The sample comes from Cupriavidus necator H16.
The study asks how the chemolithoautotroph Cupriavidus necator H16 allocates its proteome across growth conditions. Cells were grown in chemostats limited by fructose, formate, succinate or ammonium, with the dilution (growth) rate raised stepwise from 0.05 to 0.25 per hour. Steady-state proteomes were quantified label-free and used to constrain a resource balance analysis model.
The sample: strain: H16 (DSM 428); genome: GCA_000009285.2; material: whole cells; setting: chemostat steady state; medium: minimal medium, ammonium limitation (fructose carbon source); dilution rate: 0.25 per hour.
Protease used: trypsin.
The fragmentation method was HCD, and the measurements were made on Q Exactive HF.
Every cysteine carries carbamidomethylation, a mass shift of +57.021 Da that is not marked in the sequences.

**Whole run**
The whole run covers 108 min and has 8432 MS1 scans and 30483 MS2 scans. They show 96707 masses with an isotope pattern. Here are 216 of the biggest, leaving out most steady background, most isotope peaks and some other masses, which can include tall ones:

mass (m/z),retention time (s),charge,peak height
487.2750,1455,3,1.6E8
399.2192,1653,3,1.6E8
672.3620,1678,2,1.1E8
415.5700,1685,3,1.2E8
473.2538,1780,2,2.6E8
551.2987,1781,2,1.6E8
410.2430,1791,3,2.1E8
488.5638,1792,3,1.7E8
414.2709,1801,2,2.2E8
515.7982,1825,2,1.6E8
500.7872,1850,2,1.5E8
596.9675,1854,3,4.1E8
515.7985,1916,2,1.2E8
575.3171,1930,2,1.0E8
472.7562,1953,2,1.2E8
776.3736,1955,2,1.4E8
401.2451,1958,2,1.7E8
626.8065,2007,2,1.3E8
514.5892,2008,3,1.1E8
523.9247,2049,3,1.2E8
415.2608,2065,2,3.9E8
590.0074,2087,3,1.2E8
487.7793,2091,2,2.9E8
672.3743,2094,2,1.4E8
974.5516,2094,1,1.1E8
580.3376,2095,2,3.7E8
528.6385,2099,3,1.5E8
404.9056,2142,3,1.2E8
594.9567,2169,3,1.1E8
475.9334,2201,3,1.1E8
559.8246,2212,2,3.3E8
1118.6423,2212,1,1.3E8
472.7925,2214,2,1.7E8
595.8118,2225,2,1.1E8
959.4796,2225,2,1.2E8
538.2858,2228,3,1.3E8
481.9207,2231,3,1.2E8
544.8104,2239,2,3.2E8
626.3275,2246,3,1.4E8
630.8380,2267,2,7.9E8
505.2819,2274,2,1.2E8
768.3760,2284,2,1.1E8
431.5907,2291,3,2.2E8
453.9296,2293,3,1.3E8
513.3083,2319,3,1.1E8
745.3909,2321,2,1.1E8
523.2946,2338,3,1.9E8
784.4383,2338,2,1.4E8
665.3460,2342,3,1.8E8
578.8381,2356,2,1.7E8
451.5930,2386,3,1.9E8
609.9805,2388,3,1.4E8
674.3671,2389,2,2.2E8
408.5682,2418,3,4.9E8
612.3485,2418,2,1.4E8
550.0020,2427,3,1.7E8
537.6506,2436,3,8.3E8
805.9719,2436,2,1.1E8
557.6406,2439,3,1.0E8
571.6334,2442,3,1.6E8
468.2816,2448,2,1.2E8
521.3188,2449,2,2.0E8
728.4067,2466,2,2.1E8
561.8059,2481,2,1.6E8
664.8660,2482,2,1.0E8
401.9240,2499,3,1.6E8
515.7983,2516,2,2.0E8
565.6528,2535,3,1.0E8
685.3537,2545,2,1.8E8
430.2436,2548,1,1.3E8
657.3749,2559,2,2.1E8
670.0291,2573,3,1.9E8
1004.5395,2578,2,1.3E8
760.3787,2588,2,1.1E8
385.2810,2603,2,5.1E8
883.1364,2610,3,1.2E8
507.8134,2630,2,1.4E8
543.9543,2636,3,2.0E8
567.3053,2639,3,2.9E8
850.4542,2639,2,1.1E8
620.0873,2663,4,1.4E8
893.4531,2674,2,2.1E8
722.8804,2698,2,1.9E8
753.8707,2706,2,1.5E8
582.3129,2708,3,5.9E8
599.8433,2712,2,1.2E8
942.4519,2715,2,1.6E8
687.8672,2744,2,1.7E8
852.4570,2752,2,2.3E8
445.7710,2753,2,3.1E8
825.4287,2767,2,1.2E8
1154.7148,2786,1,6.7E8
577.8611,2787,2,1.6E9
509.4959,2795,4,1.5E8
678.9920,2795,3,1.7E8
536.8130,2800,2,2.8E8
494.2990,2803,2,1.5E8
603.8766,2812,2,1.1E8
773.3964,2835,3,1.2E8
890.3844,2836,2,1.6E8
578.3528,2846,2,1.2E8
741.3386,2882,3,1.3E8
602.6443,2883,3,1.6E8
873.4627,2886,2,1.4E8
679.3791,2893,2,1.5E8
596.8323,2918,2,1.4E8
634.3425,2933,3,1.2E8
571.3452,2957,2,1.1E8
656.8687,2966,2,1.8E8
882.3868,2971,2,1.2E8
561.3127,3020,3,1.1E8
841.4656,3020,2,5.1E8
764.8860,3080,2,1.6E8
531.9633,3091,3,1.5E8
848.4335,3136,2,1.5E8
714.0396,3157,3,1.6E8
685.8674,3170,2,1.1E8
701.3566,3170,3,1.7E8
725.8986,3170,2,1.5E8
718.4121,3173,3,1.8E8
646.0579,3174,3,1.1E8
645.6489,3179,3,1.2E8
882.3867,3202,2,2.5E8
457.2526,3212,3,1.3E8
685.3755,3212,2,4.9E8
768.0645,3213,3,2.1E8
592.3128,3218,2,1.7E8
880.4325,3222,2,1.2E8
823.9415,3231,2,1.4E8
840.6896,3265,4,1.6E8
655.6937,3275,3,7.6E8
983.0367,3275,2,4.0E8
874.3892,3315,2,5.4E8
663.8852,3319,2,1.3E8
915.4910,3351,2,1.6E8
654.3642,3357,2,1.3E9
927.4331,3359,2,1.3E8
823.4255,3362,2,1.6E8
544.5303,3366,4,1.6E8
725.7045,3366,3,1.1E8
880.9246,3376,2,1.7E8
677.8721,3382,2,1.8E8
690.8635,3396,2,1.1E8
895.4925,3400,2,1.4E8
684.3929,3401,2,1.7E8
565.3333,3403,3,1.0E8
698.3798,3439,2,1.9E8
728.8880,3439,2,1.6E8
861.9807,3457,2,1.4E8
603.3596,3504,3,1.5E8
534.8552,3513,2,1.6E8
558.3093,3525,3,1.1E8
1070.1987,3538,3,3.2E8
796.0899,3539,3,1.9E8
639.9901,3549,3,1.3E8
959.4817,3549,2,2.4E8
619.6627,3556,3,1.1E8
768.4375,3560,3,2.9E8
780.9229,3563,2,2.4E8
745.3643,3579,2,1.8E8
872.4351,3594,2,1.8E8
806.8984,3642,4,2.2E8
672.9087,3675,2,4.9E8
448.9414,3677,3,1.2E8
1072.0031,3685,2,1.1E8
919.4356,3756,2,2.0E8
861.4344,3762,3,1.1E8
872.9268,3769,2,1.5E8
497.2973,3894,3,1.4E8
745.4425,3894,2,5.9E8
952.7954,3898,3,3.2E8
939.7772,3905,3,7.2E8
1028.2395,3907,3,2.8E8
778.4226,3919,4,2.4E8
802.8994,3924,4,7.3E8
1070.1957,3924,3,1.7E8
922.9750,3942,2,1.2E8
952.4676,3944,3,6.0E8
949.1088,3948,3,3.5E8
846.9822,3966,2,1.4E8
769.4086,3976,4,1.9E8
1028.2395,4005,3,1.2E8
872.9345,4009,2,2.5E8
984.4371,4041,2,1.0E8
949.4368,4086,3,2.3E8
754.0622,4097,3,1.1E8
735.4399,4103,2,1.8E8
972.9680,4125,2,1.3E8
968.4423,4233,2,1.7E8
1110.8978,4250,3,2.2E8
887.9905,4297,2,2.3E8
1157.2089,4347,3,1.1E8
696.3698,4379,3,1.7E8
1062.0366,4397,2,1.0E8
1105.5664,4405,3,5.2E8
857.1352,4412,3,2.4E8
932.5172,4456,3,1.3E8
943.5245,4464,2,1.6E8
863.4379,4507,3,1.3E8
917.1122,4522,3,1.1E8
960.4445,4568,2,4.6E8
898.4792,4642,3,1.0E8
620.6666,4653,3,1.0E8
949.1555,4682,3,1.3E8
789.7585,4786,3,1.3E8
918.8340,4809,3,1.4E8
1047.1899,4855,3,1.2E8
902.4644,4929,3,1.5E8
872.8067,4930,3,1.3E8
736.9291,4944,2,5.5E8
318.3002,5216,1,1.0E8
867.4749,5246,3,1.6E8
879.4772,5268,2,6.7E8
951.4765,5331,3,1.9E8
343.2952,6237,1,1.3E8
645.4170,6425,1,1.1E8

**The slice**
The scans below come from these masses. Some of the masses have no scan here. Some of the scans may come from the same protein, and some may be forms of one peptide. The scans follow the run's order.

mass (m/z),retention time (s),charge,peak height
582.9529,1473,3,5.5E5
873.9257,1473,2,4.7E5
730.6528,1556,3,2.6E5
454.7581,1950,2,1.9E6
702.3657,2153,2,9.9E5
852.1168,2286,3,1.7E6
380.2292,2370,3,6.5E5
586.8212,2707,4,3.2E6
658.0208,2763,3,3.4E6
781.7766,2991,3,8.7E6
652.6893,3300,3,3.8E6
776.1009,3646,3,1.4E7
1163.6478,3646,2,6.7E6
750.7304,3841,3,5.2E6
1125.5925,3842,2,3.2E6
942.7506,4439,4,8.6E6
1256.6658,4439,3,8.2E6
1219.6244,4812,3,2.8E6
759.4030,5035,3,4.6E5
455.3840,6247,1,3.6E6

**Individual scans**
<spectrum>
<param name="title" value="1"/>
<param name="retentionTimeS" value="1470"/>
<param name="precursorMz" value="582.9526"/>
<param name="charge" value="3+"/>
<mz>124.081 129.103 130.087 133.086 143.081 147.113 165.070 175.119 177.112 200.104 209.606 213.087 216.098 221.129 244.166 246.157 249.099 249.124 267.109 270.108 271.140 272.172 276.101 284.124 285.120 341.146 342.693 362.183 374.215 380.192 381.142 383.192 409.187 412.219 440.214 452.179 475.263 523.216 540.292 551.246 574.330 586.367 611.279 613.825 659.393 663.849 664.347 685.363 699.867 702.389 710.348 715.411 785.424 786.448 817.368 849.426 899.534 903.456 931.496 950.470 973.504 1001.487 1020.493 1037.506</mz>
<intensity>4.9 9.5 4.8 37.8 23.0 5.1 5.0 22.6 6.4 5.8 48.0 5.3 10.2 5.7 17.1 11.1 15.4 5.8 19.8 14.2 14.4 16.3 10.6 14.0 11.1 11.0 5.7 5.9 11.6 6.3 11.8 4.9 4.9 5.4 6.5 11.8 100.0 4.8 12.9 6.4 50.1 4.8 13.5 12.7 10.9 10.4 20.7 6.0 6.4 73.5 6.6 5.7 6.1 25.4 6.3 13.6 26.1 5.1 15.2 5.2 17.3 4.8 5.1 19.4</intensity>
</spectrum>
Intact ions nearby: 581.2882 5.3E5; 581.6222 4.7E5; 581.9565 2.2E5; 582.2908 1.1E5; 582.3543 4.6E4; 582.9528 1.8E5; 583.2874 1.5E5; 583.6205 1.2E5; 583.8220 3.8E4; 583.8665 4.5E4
Leading candidate: AAQGPDAVSTM(ox)QVTQAR
Est. probability: 0.99
Other possibilities: none close
From: LysM peptidoglycan-binding domain-containing protein (H16_A3701, Q0K5G4)
Annotated peaks: 143.081: b2, 175.119: y1, 200.104: internal AQ, 213.087: internal PD, 246.157: y2, 270.108: internal GPD, 271.140: b3, 276.101: internal M(ox)Q, 284.124: internal PDA, 341.146: internal GPDA, 342.693: y6-H2O^2, 374.215: y3, 383.192: internal PDAV, 475.263: y4, 523.216: b6-NH3, 574.330: y5, 611.279: b7, 685.363: y6-NH3, 702.389: y6, 710.348: b8, 785.424: y7-CH4SO, 849.426: y7, 950.470: y8, 973.504: y9-CH4SO, 1037.506: y9

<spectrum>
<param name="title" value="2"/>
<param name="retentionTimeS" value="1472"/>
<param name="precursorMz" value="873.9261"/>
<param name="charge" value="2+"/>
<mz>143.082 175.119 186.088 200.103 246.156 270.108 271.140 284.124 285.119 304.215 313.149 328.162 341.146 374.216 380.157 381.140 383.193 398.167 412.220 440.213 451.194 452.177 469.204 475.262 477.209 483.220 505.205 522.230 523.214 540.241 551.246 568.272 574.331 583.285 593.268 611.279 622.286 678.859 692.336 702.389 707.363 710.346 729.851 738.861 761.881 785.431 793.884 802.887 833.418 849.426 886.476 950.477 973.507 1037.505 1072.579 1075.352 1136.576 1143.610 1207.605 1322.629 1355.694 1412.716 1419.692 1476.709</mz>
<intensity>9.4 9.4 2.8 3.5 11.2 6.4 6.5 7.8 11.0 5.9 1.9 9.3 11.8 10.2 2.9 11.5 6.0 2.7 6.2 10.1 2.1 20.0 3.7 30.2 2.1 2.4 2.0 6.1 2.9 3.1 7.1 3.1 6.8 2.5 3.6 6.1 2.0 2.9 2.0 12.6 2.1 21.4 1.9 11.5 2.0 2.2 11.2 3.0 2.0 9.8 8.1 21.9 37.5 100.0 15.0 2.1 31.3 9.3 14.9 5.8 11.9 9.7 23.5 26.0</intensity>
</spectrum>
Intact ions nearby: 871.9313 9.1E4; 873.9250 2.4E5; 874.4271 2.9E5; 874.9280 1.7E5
Same neutral mass as scan 1, at another charge and at about the same time. Recurring here: scan 1's y2, y3, y4, y5, y6, y7, y8 and y9.
Leading candidate: AAQGPDAVSTM(ox)QVTQAR
Est. probability: 0.99
Other possibilities: none close
From: LysM peptidoglycan-binding domain-containing protein (H16_A3701, Q0K5G4)
Annotated peaks: 143.082: b2, 175.119: y1, 186.088: internal QG, 200.103: internal AQ, 246.156: y2, 270.108: internal GPD, 271.140: b3, 284.124: internal PDA, 328.162: b4, 341.146: internal GPDA, 374.216: y3, 383.193: internal PDAV, 398.167: internal QGPD, 475.262: y4, 522.230: b6-H2O, 523.214: b6-NH3, 540.241: b6, 574.331: y5, 583.285: a7, 593.268: b7-H2O, 611.279: b7, 692.336: b8-H2O, 702.389: y6, 710.346: b8, 729.851: y14-H2O^2, 738.861: y14^2, 785.431: y7-CH4SO, 793.884: y15-H2O^2, 802.887: y15^2, 849.426: y7, 886.476: y8-CH4SO, 950.477: y8, 973.507: y9-CH4SO, 1037.505: y9, 1072.579: y10-CH4SO, 1136.576: y10, 1143.610: y11-CH4SO, 1207.605: y11, 1322.629: y12, 1355.694: y13-CH4SO, 1412.716: y14-CH4SO, 1419.692: y13, 1476.709: y14

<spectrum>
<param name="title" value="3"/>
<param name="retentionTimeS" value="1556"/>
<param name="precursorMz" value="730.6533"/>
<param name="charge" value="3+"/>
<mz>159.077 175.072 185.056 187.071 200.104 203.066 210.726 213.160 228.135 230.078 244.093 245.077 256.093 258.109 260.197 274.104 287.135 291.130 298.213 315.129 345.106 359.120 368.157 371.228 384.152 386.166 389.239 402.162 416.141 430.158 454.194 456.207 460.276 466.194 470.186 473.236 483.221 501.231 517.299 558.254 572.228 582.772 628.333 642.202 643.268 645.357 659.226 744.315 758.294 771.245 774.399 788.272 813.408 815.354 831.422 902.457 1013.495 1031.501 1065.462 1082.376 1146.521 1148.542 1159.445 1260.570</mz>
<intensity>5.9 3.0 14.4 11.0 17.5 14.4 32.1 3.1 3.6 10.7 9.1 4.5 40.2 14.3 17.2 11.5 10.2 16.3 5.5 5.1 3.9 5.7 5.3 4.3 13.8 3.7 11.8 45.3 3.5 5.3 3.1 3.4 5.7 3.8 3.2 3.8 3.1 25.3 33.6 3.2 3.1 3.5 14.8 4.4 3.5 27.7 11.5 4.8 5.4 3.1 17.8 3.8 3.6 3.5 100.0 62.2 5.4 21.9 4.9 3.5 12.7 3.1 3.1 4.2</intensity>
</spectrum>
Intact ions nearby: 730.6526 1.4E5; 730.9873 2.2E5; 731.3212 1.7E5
Leading candidate: DSAQVGGEADNDEAGEQGAEIK
Est. probability: 0.99
Other possibilities: none close
From: Conserved hypothetical membrane protein (H16_B2071, Q0JZH1)
Annotated peaks: 159.077: internal SA, 175.072: a2, 185.056: b2-H2O, 187.071: internal GE, 200.104: internal AQ, 203.066: b2, 228.135: internal QV, 230.078: internal DN, 244.093: internal GGE, 245.077: internal DE, 256.093: b3-H2O, 258.109: internal EQ, 260.197: y2, 274.104: b3, 287.135: internal SAQ, 315.129: internal GEQ, 345.106: internal DND, 359.120: internal NDE, 371.228: y3-H2O, 384.152: b4-H2O, 386.166: internal AGEQ, 389.239: y3, 402.162: b4, 416.141: internal ADND, 430.158: internal EADN, 460.276: y4, 473.236: a5, 483.221: b5-H2O, 501.231: b5, 517.299: y5, 558.254: b6, 628.333: y6-NH3, 645.357: y6, 744.315: b8, 774.399: y7, 813.408: y8-H2O, 815.354: b9, 831.422: y8, 902.457: y9, 1013.495: y10-H2O, 1031.501: y10, 1146.521: y11, 1159.445: b12, 1260.570: y12

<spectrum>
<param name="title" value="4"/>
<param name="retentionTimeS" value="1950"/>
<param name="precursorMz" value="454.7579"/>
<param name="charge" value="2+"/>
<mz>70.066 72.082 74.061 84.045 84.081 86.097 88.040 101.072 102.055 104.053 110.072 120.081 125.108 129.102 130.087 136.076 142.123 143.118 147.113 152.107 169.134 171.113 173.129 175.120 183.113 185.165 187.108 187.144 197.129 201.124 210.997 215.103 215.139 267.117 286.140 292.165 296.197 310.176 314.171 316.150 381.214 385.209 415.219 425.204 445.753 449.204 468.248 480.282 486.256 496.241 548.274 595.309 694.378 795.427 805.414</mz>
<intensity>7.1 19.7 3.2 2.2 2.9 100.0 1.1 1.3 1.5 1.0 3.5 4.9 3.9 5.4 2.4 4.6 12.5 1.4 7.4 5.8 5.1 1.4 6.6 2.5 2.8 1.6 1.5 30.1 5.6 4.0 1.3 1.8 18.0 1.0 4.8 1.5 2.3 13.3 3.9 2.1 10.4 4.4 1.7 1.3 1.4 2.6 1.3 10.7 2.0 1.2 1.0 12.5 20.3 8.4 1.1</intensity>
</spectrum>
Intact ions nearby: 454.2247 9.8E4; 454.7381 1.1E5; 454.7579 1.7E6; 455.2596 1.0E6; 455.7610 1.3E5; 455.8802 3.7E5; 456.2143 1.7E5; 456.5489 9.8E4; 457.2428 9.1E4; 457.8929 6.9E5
Leading candidate: LTVDVAYK
Est. probability: 0.99
Other possibilities: none close
From: Conserved hypothetical membrane protein (H16_B2071, Q0JZH1)
Annotated peaks: 72.082: imm V, 74.061: imm T, 84.081: imm K-NH3, 86.097: imm L/I, 88.040: imm D, 129.102: y1-H2O, 130.087: y1-NH3, 136.076: imm Y, 143.118: internal VA-CO, 147.113: y1, 171.113: internal VA, 173.129: internal TV-CO, 183.113: internal TV-H2O, 187.108: internal VD-CO, 187.144: a2, 197.129: b2-H2O, 201.124: internal TV, 215.103: internal VD, 215.139: b2, 286.140: internal DVA, 292.165: y2-H2O, 296.197: b3-H2O, 310.176: y2, 314.171: internal VDV, 316.150: internal TVD, 381.214: y3, 385.209: internal VDVA, 415.219: internal TVDV, 445.753: precursor-H2O^2, 449.204: internal DVAY, 480.282: y4, 595.309: y5, 694.378: y6, 795.427: y7

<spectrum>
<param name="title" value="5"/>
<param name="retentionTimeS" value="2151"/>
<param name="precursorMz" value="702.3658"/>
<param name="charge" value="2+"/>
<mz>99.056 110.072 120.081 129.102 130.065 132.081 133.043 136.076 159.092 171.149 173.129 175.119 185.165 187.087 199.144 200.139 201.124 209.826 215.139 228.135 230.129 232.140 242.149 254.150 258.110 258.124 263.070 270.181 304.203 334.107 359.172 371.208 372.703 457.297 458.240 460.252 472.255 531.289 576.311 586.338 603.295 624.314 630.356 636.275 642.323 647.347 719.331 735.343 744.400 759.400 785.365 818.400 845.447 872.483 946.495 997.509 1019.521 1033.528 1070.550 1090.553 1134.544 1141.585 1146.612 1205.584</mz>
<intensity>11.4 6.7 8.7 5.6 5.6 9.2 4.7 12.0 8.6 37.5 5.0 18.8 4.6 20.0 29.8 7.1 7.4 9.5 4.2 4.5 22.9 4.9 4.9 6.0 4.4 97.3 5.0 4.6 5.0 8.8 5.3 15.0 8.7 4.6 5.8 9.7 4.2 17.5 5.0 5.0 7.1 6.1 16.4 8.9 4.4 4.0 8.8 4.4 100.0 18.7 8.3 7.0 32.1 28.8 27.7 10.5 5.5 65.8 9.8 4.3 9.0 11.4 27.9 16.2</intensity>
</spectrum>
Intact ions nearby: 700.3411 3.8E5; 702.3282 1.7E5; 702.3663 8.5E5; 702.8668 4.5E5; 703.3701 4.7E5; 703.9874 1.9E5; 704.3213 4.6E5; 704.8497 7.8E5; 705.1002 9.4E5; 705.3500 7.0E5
Leading candidate: AWLSTTPAGSGTVR
Est. probability: 0.99
Other possibilities: none close
From: LysM peptidoglycan-binding domain-containing protein (H16_A3701, Q0K5G4)
Annotated peaks: 159.092: imm W, 173.129: internal LS-CO, 175.119: y1, 201.124: internal LS, 230.129: a2, 258.124: b2, 371.208: b3, 372.703: y8^2, 458.240: b4, 576.311: y6, 642.323: b6-H2O, 647.347: y7, 744.400: y8, 845.447: y9, 946.495: y10, 1033.528: y11, 1146.612: y12

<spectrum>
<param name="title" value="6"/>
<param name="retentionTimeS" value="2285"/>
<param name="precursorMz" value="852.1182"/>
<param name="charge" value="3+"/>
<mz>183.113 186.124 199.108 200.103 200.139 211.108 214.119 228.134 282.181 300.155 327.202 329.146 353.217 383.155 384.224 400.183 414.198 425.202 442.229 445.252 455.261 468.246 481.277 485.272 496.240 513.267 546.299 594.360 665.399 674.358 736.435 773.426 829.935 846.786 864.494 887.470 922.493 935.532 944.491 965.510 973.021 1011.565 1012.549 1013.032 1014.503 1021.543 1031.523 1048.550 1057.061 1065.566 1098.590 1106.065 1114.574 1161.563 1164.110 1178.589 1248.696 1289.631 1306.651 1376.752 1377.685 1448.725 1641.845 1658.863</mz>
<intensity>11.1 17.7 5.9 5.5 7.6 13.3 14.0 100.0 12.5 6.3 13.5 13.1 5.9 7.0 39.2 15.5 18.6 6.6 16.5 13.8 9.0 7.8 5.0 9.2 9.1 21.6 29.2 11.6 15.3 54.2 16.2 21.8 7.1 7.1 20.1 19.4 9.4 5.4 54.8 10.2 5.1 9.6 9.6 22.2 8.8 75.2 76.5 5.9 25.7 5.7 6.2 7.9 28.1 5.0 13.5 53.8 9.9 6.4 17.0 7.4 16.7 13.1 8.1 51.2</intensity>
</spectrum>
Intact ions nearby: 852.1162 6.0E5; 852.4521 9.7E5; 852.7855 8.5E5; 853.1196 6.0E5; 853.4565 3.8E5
Leading candidate: LNVDAPTGKPIAAQFSGNVQTGNVR
Est. probability: 0.99
Other possibilities: none close
From: Conserved hypothetical membrane protein (H16_B2071, Q0JZH1)
Annotated peaks: 186.124: internal GK, 199.108: internal PT, 200.103: internal AQ, 200.139: a2, 211.108: b2-NH3, 214.119: internal NV, 228.134: b2, 282.181: internal PIA, 327.202: b3, 329.146: internal NVD, 353.217: internal PIAA, 384.224: internal PTGK, 400.183: internal NVDA, 425.202: b4-NH3, 442.229: b4, 445.252: y4, 481.277: internal PTGKP, 485.272: a5, 496.240: b5-NH3, 513.267: b5, 546.299: y5, 594.360: internal PTGKPI, 674.358: y6, 773.426: y7, 829.935: y16^2, 887.470: y8, 922.493: y18^2, 944.491: y9, 973.021: y19^2, 1013.032: y20-NH3^2, 1014.503: y10-NH3, 1021.543: y20^2, 1031.523: y10, 1048.550: y21-NH3^2, 1057.061: y21^2, 1106.065: y22-NH3^2, 1114.574: y22^2, 1161.563: y11-NH3, 1164.110: y23^2, 1178.589: y11, 1248.696: b13, 1289.631: y12-NH3, 1306.651: y12, 1376.752: b14, 1377.685: y13, 1448.725: y14, 1641.845: y16-NH3, 1658.863: y16

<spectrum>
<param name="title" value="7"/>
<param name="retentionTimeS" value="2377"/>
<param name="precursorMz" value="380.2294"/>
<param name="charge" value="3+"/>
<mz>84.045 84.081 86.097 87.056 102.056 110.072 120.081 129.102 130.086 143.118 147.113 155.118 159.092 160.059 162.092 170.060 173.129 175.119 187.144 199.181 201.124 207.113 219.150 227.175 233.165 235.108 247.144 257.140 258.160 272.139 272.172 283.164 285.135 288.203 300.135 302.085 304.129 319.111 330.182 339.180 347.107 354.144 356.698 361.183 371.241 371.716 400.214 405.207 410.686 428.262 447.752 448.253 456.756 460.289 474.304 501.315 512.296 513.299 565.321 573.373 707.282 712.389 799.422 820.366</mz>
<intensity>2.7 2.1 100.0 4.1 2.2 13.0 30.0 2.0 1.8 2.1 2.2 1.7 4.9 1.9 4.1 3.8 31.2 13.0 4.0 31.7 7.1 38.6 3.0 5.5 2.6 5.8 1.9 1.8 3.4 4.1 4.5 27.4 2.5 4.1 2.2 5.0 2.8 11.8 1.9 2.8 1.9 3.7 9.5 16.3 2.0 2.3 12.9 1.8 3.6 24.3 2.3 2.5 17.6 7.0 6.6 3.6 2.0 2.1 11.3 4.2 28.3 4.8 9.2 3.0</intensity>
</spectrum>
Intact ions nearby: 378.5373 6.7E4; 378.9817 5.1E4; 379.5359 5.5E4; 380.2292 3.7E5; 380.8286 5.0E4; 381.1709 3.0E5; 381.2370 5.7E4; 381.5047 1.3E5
Leading candidate: LILSFHGVPR
Est. probability: 0.99
Other possibilities: none close
From: Ferrochelatase (hemH, Q0KCJ6)
Annotated peaks: 86.097: imm L/I, 110.072: imm H, 120.081: imm F, 173.129: internal LS-CO, 175.119: y1, 199.181: a2, 201.124: internal LS, 207.113: internal SF-CO, 227.175: b2, 235.108: internal SF, 257.140: internal FH-CO, 272.172: y2, 283.164: y5^2, 285.135: internal FH, 356.698: y6^2, 371.241: y3, 400.214: y7^2, 428.262: y4, 447.752: y8-H2O^2, 448.253: y8-H2O^2 iso1, 456.756: y8^2, 513.299: y9^2, 565.321: y5, 712.389: y6, 799.422: y7

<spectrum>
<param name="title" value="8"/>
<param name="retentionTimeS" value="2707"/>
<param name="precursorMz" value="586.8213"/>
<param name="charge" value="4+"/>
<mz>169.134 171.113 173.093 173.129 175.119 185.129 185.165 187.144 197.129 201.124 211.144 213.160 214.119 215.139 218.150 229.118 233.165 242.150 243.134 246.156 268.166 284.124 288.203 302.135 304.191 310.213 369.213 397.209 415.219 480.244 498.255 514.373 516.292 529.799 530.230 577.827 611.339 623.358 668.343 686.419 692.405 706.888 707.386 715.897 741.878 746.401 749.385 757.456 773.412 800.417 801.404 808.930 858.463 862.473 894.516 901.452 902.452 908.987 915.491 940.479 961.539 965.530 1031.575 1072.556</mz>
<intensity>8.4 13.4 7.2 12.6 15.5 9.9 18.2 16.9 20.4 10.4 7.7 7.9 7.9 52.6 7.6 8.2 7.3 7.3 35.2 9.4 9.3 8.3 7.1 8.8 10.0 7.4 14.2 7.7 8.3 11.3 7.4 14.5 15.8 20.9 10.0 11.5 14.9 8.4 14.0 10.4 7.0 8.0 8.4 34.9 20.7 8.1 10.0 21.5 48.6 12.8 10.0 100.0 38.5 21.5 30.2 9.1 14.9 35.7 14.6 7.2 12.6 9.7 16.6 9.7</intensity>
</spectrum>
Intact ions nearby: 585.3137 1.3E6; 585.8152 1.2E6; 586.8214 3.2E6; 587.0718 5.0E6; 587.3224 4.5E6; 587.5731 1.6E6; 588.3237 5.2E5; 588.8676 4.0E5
Leading candidate: IEATLTVADGQTLHHAGDLLLR
Est. probability: 0.99
Other possibilities: none close
From: Conserved hypothetical membrane protein (H16_B2071, Q0JZH1)
Annotated peaks: 171.113: internal VA, 173.093: internal AT, 173.129: internal TV-CO, 175.119: y1, 201.124: internal TV, 215.139: a2, 229.118: internal DL, 243.134: b2, 284.124: internal EAT-H2O, 288.203: y2, 302.135: internal EAT, 397.209: b4-H2O, 415.219: b4, 514.373: y4, 516.292: y9^2, 611.339: b6-H2O, 623.358: y11^2, 686.419: y6, 706.888: y13-H2O^2, 707.386: y13-NH3^2, 715.897: y13^2, 757.456: y7, 773.412: y14^2, 800.417: y15-NH3^2, 808.930: y15^2, 858.463: y16^2, 894.516: y8, 908.987: y17^2, 965.530: y18^2, 1031.575: y9
Probable second peptide in the scan: IPVLMVTAEAK, 2+, precursor 586.34. Ions: 211.144: b2, 218.150: y2, 310.213: b3, 749.385: y7, 862.473: y8, 961.539: y9

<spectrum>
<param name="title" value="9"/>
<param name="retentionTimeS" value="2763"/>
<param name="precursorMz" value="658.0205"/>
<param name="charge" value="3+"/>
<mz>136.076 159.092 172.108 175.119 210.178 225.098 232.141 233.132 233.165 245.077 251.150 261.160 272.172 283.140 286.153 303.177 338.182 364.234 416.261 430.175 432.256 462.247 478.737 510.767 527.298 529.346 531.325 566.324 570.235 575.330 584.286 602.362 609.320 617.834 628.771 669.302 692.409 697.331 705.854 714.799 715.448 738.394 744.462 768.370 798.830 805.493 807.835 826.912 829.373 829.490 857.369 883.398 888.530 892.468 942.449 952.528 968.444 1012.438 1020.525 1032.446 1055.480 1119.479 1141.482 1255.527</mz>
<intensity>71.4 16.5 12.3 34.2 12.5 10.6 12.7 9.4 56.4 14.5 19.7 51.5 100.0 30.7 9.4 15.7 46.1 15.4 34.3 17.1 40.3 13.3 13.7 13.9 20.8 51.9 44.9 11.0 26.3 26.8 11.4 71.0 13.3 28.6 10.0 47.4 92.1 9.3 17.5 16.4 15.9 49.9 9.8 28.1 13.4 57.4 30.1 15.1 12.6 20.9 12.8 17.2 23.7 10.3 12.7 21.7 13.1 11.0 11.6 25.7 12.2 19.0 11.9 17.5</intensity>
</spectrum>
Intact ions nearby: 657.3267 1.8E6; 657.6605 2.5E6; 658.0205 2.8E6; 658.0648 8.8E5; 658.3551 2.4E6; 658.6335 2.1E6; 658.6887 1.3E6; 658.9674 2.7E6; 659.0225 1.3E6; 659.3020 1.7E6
Leading candidate: NPHLIYPGQM(ox)LYLIQR
Est. probability: 0.99
Other possibilities: none close
From: LysM peptidoglycan-binding domain-containing protein (H16_A3701, Q0K5G4)
Annotated peaks: 136.076: imm Y, 175.119: y1, 283.140: internal PGQ, 286.153: y2-NH3, 303.177: y2, 364.234: internal HLI, 416.261: y3, 430.175: internal PGQM(ox), 462.247: b4, 510.767: b9^2, 527.298: internal HLIY, 529.346: y4, 575.330: b5, 584.286: b10^2, 609.320: y10-NH3^2, 617.834: y10^2, 692.409: y5, 738.394: b6, 805.493: y6, 888.530: y7-CH4SO, 892.468: b8, 952.528: y7, 1020.525: b9
Probable second peptide in the scan: HSMDVVVDEENLAVSIGR, 3+, precursor 657.33. Ions: 225.098: b2, 232.141: y2, 432.256: y4, 531.325: y5, 570.235: b5, 602.362: y6, 669.302: b6, 715.448: y7, 768.370: b7, 829.490: y8, 883.398: b8, 1012.438: b9, 1141.482: b10, 1255.527: b11

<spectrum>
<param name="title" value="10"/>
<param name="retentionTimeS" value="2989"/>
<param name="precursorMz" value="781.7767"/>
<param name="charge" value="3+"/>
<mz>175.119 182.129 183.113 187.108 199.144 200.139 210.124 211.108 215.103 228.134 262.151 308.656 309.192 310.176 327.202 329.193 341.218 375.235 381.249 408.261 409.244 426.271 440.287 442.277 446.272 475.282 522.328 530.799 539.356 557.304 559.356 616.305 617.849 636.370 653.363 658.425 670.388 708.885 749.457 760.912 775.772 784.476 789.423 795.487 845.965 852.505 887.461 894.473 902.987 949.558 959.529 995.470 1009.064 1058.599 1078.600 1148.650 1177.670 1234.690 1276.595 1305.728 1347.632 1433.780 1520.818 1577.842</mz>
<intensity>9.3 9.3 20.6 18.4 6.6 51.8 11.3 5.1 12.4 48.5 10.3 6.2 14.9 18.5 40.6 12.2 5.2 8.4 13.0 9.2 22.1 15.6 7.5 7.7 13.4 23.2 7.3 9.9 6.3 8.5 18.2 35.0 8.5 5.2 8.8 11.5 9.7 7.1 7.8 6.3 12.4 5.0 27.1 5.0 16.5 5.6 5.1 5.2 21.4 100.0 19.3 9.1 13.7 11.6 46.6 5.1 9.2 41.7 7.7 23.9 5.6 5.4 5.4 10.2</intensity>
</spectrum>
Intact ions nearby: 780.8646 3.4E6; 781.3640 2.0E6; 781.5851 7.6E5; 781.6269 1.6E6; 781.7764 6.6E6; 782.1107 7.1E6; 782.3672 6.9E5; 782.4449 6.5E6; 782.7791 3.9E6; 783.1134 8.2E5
Leading candidate: QVVVLNLGSQAGVEPGHVLALSR
Est. probability: 0.99
Other possibilities: none close
From: LysM peptidoglycan-binding domain-containing protein (H16_A3701, Q0K5G4)
Annotated peaks: 175.119: y1, 199.144: internal VV, 200.139: a2, 210.124: b2-H2O, 211.108: b2-NH3, 228.134: b2, 262.151: y2, 309.192: b3-H2O, 310.176: b3-NH3, 327.202: b3, 341.218: internal LNL, 375.235: y3, 408.261: b4-H2O, 409.244: b4-NH3, 426.271: b4, 440.287: internal VLNL, 446.272: y4, 475.282: y9^2, 522.328: b5-NH3, 530.799: y10-H2O^2, 539.356: b5, 559.356: y5, 617.849: y12^2, 636.370: b6-NH3, 653.363: y13^2, 658.425: y6, 708.885: y14-NH3^2, 749.457: b7-NH3, 760.912: y15^2, 775.772: precursor-H2O^3, 789.423: y16^2, 795.487: y7, 845.965: y17^2, 852.505: y8, 894.473: y18-NH3^2, 902.987: y18^2, 949.558: y9, 959.529: y19^2, 1009.064: y20^2, 1058.599: y21^2, 1078.600: y10, 1148.650: b12-H2O, 1177.670: y11, 1234.690: y12, 1305.728: y13, 1433.780: y14, 1520.818: y15, 1577.842: y16

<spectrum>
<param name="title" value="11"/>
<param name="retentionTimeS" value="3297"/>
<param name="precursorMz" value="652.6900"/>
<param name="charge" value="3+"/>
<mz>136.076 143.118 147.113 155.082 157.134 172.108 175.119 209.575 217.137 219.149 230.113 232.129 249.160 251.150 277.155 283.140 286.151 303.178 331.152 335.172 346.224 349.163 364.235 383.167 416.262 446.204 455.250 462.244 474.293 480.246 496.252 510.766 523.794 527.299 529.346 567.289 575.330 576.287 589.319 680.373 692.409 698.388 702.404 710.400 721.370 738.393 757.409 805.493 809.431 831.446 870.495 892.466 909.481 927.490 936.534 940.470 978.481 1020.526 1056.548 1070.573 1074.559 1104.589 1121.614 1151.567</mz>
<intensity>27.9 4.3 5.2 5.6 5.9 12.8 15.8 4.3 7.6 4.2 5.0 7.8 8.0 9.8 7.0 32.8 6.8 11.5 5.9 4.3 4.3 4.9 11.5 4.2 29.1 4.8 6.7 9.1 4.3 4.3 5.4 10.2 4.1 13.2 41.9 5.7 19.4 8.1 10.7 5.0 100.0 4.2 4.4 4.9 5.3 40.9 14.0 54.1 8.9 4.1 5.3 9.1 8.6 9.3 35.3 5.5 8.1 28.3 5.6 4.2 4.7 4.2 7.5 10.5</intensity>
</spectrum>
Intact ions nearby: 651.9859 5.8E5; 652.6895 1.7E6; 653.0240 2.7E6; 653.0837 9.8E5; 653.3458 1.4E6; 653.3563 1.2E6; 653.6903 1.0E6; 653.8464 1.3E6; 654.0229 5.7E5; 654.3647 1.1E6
Compared with scan 9, the neutral mass is about 15.99 Da lighter. The peaks in common include that scan's b9, b9^2, y1, y2, y3, y4, y5 and y6. Moved by the same mass, divided by the ion's charge: that scan's b10^2 to 576.287, y7 to 936.534.
Leading candidate: NPHLIYPGQMLYLIQR
Est. probability: 0.99
Other possibilities: none close
From: LysM peptidoglycan-binding domain-containing protein (H16_A3701, Q0K5G4)
Annotated peaks: 136.076: imm Y, 155.082: internal PG, 175.119: y1, 249.160: internal IY-CO, 251.150: internal HL, 277.155: internal IY, 283.140: internal PGQ, 286.151: y2-NH3, 303.178: y2, 331.152: b3-H2O, 349.163: b3, 364.235: internal HLI, 416.262: y3, 446.204: internal YPGQ, 462.244: b4, 510.766: b9^2, 527.299: internal HLIY, 529.346: y4, 575.330: b5, 576.287: b10^2, 692.409: y5, 710.400: a6, 721.370: b6-NH3, 738.393: b6, 805.493: y6, 892.466: b8, 936.534: y7, 1020.526: b9, 1104.589: y9-NH3, 1121.614: y9, 1151.567: b10

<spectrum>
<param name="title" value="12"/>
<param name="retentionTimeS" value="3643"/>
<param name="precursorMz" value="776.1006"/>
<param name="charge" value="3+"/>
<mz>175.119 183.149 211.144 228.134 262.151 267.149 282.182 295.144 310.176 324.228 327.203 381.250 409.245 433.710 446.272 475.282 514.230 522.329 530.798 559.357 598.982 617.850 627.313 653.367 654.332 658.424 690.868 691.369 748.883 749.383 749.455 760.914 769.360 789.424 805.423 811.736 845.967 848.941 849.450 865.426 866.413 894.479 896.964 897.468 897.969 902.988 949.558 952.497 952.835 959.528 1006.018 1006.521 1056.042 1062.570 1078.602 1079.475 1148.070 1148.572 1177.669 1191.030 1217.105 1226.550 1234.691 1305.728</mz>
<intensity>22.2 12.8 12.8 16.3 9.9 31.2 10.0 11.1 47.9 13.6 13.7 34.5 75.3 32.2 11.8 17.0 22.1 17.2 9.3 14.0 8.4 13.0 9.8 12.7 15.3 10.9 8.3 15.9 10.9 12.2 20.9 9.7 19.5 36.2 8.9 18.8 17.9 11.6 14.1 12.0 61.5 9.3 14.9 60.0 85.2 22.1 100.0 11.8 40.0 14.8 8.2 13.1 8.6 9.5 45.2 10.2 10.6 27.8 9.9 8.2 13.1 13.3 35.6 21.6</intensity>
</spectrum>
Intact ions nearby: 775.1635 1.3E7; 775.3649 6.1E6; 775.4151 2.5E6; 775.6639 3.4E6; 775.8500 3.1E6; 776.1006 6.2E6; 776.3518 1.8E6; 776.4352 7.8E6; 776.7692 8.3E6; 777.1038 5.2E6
Relative to scan 10, this peptide measures about 17.03 Da lighter. Recurring here: scan 10's y12^2, y13, y13^2, y15^2, y16^2, y17^2, y18^2 and y19^2. Shifted by that mass: that scan's b3 to 310.176, b4 to 409.245, b5 to 522.329.
Leading candidate: (pyro)-QVVVLNLGSQAGVEPGHVLALSR
Est. probability: 0.99
Other possibilities: none close
From: LysM peptidoglycan-binding domain-containing protein (H16_A3701, Q0K5G4)
Annotated peaks: 175.119: y1, 228.134: internal LN, 262.151: y2, 282.182: a3, 310.176: b3, 327.203: internal VLN, 381.250: a4, 409.245: b4, 446.272: y4, 475.282: y9^2, 522.329: b5, 530.798: y10-H2O^2, 559.357: y5, 617.850: y12^2, 653.367: y13^2, 658.424: y6, 749.455: b7, 760.914: y15^2, 789.424: y16^2, 845.967: y17^2, 894.479: y18-NH3^2, 902.988: y18^2, 949.558: y9, 959.528: y19^2, 1078.602: y10, 1177.669: y11, 1234.691: y12, 1305.728: y13

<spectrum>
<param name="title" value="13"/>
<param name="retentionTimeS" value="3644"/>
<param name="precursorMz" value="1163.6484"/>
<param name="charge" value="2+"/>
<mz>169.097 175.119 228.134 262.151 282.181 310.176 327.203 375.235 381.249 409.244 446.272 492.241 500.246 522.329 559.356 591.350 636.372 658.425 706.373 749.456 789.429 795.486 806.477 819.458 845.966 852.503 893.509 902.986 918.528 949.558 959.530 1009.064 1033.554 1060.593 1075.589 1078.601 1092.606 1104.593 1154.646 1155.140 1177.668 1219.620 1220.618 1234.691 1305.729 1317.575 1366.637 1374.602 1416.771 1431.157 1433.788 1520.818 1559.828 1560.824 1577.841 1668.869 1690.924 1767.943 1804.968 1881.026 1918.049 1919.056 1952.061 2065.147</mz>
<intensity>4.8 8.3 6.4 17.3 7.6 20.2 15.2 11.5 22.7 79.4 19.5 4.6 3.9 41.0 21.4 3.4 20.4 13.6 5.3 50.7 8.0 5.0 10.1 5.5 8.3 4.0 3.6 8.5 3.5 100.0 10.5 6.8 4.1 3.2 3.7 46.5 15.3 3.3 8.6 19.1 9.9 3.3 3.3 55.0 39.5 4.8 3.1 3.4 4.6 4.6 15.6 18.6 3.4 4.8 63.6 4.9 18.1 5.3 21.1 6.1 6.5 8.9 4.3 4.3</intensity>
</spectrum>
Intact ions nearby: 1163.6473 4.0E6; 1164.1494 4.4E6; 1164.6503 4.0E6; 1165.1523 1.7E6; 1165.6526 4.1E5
The same neutral mass as scan 12, in a different charge state and at about the same time. Recurring here: scan 12's y10, y11, y12, y13, y16^2, y17^2, y18^2 and y19^2.
Leading candidate: (pyro)-QVVVLNLGSQAGVEPGHVLALSR
Est. probability: 0.99
Other possibilities: none close
From: LysM peptidoglycan-binding domain-containing protein (H16_A3701, Q0K5G4)
Annotated peaks: 175.119: y1, 228.134: internal LN, 262.151: y2, 282.181: a3, 310.176: b3, 327.203: internal VLN, 375.235: y3, 381.249: a4, 409.244: b4, 446.272: y4, 522.329: b5, 559.356: y5, 636.372: b6, 658.425: y6, 749.456: b7, 789.429: y16^2, 795.486: y7, 806.477: b8, 845.966: y17^2, 852.503: y8, 893.509: b9, 902.986: y18^2, 949.558: y9, 959.530: y19^2, 1009.064: y20^2, 1060.593: y10-H2O, 1075.589: b11-NH3, 1078.601: y10, 1092.606: b11, 1154.646: precursor-H2O^2, 1155.140: precursor-NH3^2, 1177.668: y11, 1234.691: y12, 1305.729: y13, 1416.771: y14-NH3, 1433.788: y14, 1520.818: y15, 1559.828: y16-H2O, 1560.824: y16-NH3, 1577.841: y16, 1668.869: b17, 1690.924: y17, 1767.943: b18, 1804.968: y18, 1881.026: b19, 1918.049: y19, 1919.056: y19 iso1, 1952.061: b20, 2065.147: b21

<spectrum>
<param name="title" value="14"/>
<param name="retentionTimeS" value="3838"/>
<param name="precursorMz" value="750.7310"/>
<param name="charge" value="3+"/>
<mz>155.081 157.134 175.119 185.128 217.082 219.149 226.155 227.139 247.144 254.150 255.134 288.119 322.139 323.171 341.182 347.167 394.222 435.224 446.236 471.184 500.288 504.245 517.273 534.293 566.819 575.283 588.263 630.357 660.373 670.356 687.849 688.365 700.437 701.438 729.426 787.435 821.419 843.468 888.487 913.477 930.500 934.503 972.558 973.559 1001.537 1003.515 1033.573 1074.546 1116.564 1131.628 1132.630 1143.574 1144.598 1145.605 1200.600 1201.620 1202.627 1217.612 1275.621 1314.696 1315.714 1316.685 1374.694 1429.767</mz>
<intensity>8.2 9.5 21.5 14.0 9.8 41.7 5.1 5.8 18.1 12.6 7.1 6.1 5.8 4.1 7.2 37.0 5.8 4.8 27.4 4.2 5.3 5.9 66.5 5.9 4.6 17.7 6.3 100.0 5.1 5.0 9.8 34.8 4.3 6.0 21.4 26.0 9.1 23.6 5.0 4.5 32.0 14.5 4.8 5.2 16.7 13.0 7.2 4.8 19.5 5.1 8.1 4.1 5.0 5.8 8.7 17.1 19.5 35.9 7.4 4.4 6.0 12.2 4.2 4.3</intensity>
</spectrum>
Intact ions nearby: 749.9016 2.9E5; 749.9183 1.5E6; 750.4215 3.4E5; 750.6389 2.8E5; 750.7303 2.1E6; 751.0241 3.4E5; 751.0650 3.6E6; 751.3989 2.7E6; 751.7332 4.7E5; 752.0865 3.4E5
Leading candidate: VFPGVSYALVTDASNVIAVGDR
Est. probability: 0.99
Other possibilities: none close
From: LysM peptidoglycan-binding domain-containing protein (H16_A3701, Q0K5G4)
Annotated peaks: 155.081: internal PG, 157.134: internal AL-CO, 175.119: y1, 185.128: internal AL, 217.082: internal TD, 219.149: a2, 247.144: b2, 254.150: internal PGV, 288.119: internal TDA, 322.139: internal SYA, 341.182: internal PGVS, 347.167: y3, 435.224: internal SYAL, 446.236: y4, 500.288: b5, 504.245: internal PGVSY, 517.273: y5, 575.283: internal PGVSYA, 630.357: y6, 729.426: y7, 821.419: b8, 843.468: y8, 913.477: y9-NH3, 930.500: y9, 934.503: b9, 1001.537: y10, 1033.573: b10, 1116.564: y11, 1217.612: y12, 1316.685: y13, 1429.767: y14

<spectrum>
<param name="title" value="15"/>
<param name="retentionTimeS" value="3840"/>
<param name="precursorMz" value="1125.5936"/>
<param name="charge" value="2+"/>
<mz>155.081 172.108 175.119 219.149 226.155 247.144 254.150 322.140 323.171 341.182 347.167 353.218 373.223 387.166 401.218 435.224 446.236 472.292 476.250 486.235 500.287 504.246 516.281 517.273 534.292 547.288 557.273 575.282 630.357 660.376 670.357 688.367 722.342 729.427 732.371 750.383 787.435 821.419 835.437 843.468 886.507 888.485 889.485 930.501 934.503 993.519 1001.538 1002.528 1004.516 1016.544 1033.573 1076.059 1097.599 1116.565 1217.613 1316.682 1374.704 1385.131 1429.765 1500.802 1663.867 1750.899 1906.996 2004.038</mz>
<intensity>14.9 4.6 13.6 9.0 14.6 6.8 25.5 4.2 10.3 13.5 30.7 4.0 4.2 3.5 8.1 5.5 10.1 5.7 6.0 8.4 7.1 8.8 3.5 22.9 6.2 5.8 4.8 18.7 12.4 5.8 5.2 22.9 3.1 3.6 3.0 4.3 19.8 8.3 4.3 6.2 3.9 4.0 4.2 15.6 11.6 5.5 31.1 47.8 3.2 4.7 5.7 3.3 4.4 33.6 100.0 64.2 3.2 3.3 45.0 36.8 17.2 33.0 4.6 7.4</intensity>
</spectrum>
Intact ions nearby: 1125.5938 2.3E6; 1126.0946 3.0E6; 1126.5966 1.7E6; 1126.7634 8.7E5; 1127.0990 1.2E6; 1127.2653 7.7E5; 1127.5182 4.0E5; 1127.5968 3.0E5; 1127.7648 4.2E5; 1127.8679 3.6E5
The same neutral mass as scan 14, in a different charge state and at about the same time. The peaks in common include scan 14's y7, y8, y9, y10, y11, y12, y13 and y14.
Leading candidate: VFPGVSYALVTDASNVIAVGDR
Est. probability: 0.99
Other possibilities: none close
From: LysM peptidoglycan-binding domain-containing protein (H16_A3701, Q0K5G4)
Annotated peaks: 155.081: internal PG, 175.119: y1, 219.149: a2, 247.144: b2, 254.150: internal PGV, 322.140: internal SYA, 341.182: internal PGVS, 347.167: y3, 373.223: a4, 401.218: b4, 435.224: internal SYAL, 446.236: y4, 472.292: a5, 500.287: b5, 504.246: internal PGVSY, 517.273: y5, 575.282: internal PGVSYA, 630.357: y6, 729.427: y7, 732.371: b7-H2O, 750.383: b7, 821.419: b8, 843.468: y8, 930.501: y9, 934.503: b9, 993.519: y20-H2O^2, 1001.538: y10, 1002.528: y20^2, 1033.573: b10, 1076.059: y21^2, 1116.565: y11, 1217.613: y12, 1316.682: y13, 1429.765: y14, 1500.802: y15, 1663.867: y16, 1750.899: y17, 1906.996: y19, 2004.038: y20

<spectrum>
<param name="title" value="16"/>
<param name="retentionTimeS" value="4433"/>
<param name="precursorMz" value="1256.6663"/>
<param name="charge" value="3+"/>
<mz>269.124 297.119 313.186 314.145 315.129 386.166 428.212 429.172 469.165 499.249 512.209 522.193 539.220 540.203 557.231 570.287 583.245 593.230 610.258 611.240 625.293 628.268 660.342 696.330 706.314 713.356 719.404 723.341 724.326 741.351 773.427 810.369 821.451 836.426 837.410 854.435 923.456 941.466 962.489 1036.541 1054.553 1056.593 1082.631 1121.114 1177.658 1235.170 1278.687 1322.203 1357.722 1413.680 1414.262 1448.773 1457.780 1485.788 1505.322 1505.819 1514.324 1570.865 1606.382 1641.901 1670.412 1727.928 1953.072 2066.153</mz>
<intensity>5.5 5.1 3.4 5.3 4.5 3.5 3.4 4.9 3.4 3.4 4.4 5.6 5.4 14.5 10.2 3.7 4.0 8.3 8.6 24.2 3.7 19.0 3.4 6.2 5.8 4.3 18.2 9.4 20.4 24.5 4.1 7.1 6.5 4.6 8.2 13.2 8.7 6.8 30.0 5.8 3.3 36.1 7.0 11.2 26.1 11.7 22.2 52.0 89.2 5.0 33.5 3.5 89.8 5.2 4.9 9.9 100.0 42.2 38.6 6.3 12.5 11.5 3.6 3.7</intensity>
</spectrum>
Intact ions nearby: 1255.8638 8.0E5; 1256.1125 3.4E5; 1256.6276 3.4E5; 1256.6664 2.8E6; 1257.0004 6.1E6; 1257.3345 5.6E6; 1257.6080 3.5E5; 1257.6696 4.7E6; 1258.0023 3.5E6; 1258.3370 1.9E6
Leading candidate: GNAADGAAILSIASSDIEPFLIRPLVVDQDTLATSAR
Est. probability: 0.99
Other possibilities: none close
From: LysM peptidoglycan-binding domain-containing protein (H16_A3701, Q0K5G4)
Annotated peaks: 297.119: b4-NH3, 313.186: internal GAAI, 314.145: b4, 315.129: internal AADG, 429.172: b5, 469.165: b6-NH3, 539.220: b7-H2O, 540.203: b7-NH3, 557.231: b7, 610.258: b8-H2O, 611.240: b8-NH3, 628.268: b8, 713.356: a9, 719.404: y7, 723.341: b9-H2O, 724.326: b9-NH3, 741.351: b9, 821.451: y15^2, 836.426: b10-H2O, 837.410: b10-NH3, 854.435: b10, 923.456: b11-H2O, 941.466: b11, 962.489: y9, 1036.541: b12-H2O, 1054.553: b12, 1056.593: y19^2, 1121.114: y20^2, 1177.658: y21^2, 1235.170: y22^2, 1278.687: y23^2, 1322.203: y24^2, 1357.722: y25^2, 1414.262: y26^2, 1448.773: y27-H2O^2, 1457.780: y27^2, 1485.788: y14, 1505.322: y28-H2O^2, 1505.819: y28-NH3^2, 1514.324: y28^2, 1570.865: y29^2, 1606.382: y30^2, 1641.901: y15, 1670.412: y32^2, 1727.928: y33^2

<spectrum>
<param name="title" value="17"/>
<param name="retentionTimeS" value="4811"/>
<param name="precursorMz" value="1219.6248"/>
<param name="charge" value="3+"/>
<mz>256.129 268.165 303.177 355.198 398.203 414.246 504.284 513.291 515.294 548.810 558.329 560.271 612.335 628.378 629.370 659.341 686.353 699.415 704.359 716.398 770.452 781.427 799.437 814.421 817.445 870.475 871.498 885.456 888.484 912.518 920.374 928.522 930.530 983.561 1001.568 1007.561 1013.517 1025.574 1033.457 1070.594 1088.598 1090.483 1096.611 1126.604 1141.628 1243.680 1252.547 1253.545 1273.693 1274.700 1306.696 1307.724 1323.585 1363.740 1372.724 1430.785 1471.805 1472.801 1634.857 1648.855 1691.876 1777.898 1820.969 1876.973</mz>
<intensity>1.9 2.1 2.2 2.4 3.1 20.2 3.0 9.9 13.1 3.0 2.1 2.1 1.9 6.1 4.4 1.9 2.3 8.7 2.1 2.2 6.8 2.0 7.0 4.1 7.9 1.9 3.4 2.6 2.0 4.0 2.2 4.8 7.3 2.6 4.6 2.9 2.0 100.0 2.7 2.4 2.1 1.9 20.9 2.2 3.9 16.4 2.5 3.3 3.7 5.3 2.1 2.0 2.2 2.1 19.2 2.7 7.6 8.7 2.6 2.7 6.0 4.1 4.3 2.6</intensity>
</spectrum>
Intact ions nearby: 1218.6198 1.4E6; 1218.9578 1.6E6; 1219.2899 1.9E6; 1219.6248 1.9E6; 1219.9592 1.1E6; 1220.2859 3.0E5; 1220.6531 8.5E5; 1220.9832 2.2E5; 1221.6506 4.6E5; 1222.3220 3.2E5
Leading candidate: AITSPFSLIASAFGGGGGEELGYVEFAPGTAALTPAAR selected as M+3
Est. probability: 0.99
Other possibilities: none close
From: Conserved hypothetical membrane protein (H16_B2071, Q0JZH1)
Annotated peaks: 256.129: internal PGT, 268.165: b3-H2O, 355.198: b4-H2O, 398.203: internal PGTAA, 414.246: y4, 504.284: y11-H2O^2, 513.291: y11^2, 515.294: y5, 548.810: y12^2, 558.329: internal PFSLI, 628.378: y6, 629.370: internal PFSLIA, 686.353: b7-H2O, 699.415: y7, 704.359: b7, 770.452: y8, 799.437: b8-H2O, 817.445: b8, 871.498: y9, 912.518: b9-H2O, 928.522: y10, 930.530: b9, 983.561: b10-H2O, 1001.568: b10, 1007.561: y11-H2O, 1025.574: y11, 1070.594: b11-H2O, 1088.598: b11, 1096.611: y12, 1141.628: b12-H2O, 1243.680: y13, 1306.696: b13, 1372.724: y14, 1634.857: y16, 1691.876: y17

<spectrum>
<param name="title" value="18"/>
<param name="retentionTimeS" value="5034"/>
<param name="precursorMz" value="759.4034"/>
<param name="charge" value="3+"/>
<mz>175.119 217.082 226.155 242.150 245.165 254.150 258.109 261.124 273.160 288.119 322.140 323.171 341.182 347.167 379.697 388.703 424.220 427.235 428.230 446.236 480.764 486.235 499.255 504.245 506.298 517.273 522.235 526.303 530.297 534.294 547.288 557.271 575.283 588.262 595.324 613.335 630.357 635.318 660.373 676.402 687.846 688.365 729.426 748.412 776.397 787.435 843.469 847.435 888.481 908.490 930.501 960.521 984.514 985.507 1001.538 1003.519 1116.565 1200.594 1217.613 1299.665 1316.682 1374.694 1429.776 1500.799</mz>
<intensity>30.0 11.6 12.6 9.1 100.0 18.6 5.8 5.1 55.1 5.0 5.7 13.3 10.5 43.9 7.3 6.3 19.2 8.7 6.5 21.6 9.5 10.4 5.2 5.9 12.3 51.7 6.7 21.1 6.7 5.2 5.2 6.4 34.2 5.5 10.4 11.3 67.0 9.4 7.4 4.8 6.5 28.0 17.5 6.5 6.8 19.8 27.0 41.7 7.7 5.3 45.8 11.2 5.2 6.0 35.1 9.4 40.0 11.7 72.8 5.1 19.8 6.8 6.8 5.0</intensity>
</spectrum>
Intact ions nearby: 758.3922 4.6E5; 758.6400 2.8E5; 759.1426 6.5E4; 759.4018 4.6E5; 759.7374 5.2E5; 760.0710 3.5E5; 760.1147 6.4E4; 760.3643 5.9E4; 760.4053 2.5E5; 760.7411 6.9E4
Compared with scan 15, this peptide measures about 26.02 Da heavier. Shared peaks include that scan's y8, y9, y10, y11, y12, y13, y14 and y15. Shifted by that mass: that scan's b2 to 273.160, b4 to 427.235, b5 to 526.303, b7 to 776.397, b8 to 847.435.
Leading candidate: (+26)-VFPGVSYALVTDASNVIAVGDR
Est. probability: 0.70
Other possibilities: none close
From: LysM peptidoglycan-binding domain-containing protein (H16_A3701, Q0K5G4), if the peptide is right
Annotated peaks: 175.119: y1, 217.082: internal TD, 245.165: a2, 254.150: internal PGV, 273.160: b2, 288.119: internal TDA, 322.140: internal SYA, 341.182: internal PGVS, 347.167: y3, 427.235: b4, 428.230: y4-H2O, 446.236: y4, 504.245: internal PGVSY, 517.273: y5, 526.303: b5, 575.283: internal PGVSYA, 595.324: b6-H2O, 613.335: b6, 630.357: y6, 729.426: y7, 776.397: b7, 843.469: y8, 847.435: b8, 930.501: y9, 960.521: b9, 984.514: y10-NH3, 1001.538: y10, 1116.565: y11, 1200.594: y12-NH3, 1217.613: y12, 1299.665: y13-NH3, 1316.682: y13, 1429.776: y14, 1500.799: y15

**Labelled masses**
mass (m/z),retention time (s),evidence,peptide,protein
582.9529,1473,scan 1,AAQGPDAVSTM(ox)QVTQAR,LysM peptidoglycan-binding domain-containing protein (Q0K5G4)
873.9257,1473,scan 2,AAQGPDAVSTM(ox)QVTQAR,LysM peptidoglycan-binding domain-containing protein (Q0K5G4)
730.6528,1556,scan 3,DSAQVGGEADNDEAGEQGAEIK,Conserved hypothetical membrane protein (Q0JZH1)
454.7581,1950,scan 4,LTVDVAYK,Conserved hypothetical membrane protein (Q0JZH1)
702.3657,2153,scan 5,AWLSTTPAGSGTVR,LysM peptidoglycan-binding domain-containing protein (Q0K5G4)
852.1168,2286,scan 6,LNVDAPTGKPIAAQFSGNVQTGNVR,Conserved hypothetical membrane protein (Q0JZH1)
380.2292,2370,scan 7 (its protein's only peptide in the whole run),LILSFHGVPR,hemH (rests on one peptide)
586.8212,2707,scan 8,IEATLTVADGQTLHHAGDLLLR,Conserved hypothetical membrane protein (Q0JZH1)
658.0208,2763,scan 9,NPHLIYPGQM(ox)LYLIQR,LysM peptidoglycan-binding domain-containing protein (Q0K5G4)
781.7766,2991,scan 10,QVVVLNLGSQAGVEPGHVLALSR,LysM peptidoglycan-binding domain-containing protein (Q0K5G4)
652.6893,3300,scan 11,NPHLIYPGQMLYLIQR,LysM peptidoglycan-binding domain-containing protein (Q0K5G4)
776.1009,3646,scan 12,(pyro)-QVVVLNLGSQAGVEPGHVLALSR,LysM peptidoglycan-binding domain-containing protein (Q0K5G4)
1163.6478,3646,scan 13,(pyro)-QVVVLNLGSQAGVEPGHVLALSR,LysM peptidoglycan-binding domain-containing protein (Q0K5G4)
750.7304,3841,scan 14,VFPGVSYALVTDASNVIAVGDR,LysM peptidoglycan-binding domain-containing protein (Q0K5G4)
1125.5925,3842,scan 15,VFPGVSYALVTDASNVIAVGDR,LysM peptidoglycan-binding domain-containing protein (Q0K5G4)
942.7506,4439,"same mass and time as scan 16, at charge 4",GNAADGAAILSIASSDIEPFLIRPLVVDQDTLATSAR,LysM peptidoglycan-binding domain-containing protein (Q0K5G4)
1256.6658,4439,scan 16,GNAADGAAILSIASSDIEPFLIRPLVVDQDTLATSAR,LysM peptidoglycan-binding domain-containing protein (Q0K5G4)
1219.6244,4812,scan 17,AITSPFSLIASAFGGGGGEELGYVEFAPGTAALTPAAR selected as M+3,Conserved hypothetical membrane protein (Q0JZH1)
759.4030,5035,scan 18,(+26)-VFPGVSYALVTDASNVIAVGDR (uncertain),"LysM peptidoglycan-binding domain-containing protein (Q0K5G4), if the peptide is right"
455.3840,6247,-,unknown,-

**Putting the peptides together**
- Scans 1, 2, 5, 9, 10, 11, 12, 13, 14, 15 and 16: 6 peptides of LysM peptidoglycan-binding domain-containing protein (H16_A3701, Q0K5G4). These scans cover residues 112-127, 131-144, 151-187, 252-268, 315-337 and 367-388 of its 393 residues. Scan 18 may belong here too.
- Scans 3, 4, 6, 8 and 17: 5 peptides of Conserved hypothetical membrane protein (H16_B2071, Q0JZH1). These scans cover residues 452-473, 787-811, 1028-1035, 1114-1151 and 1203-1224 of its 1329 residues.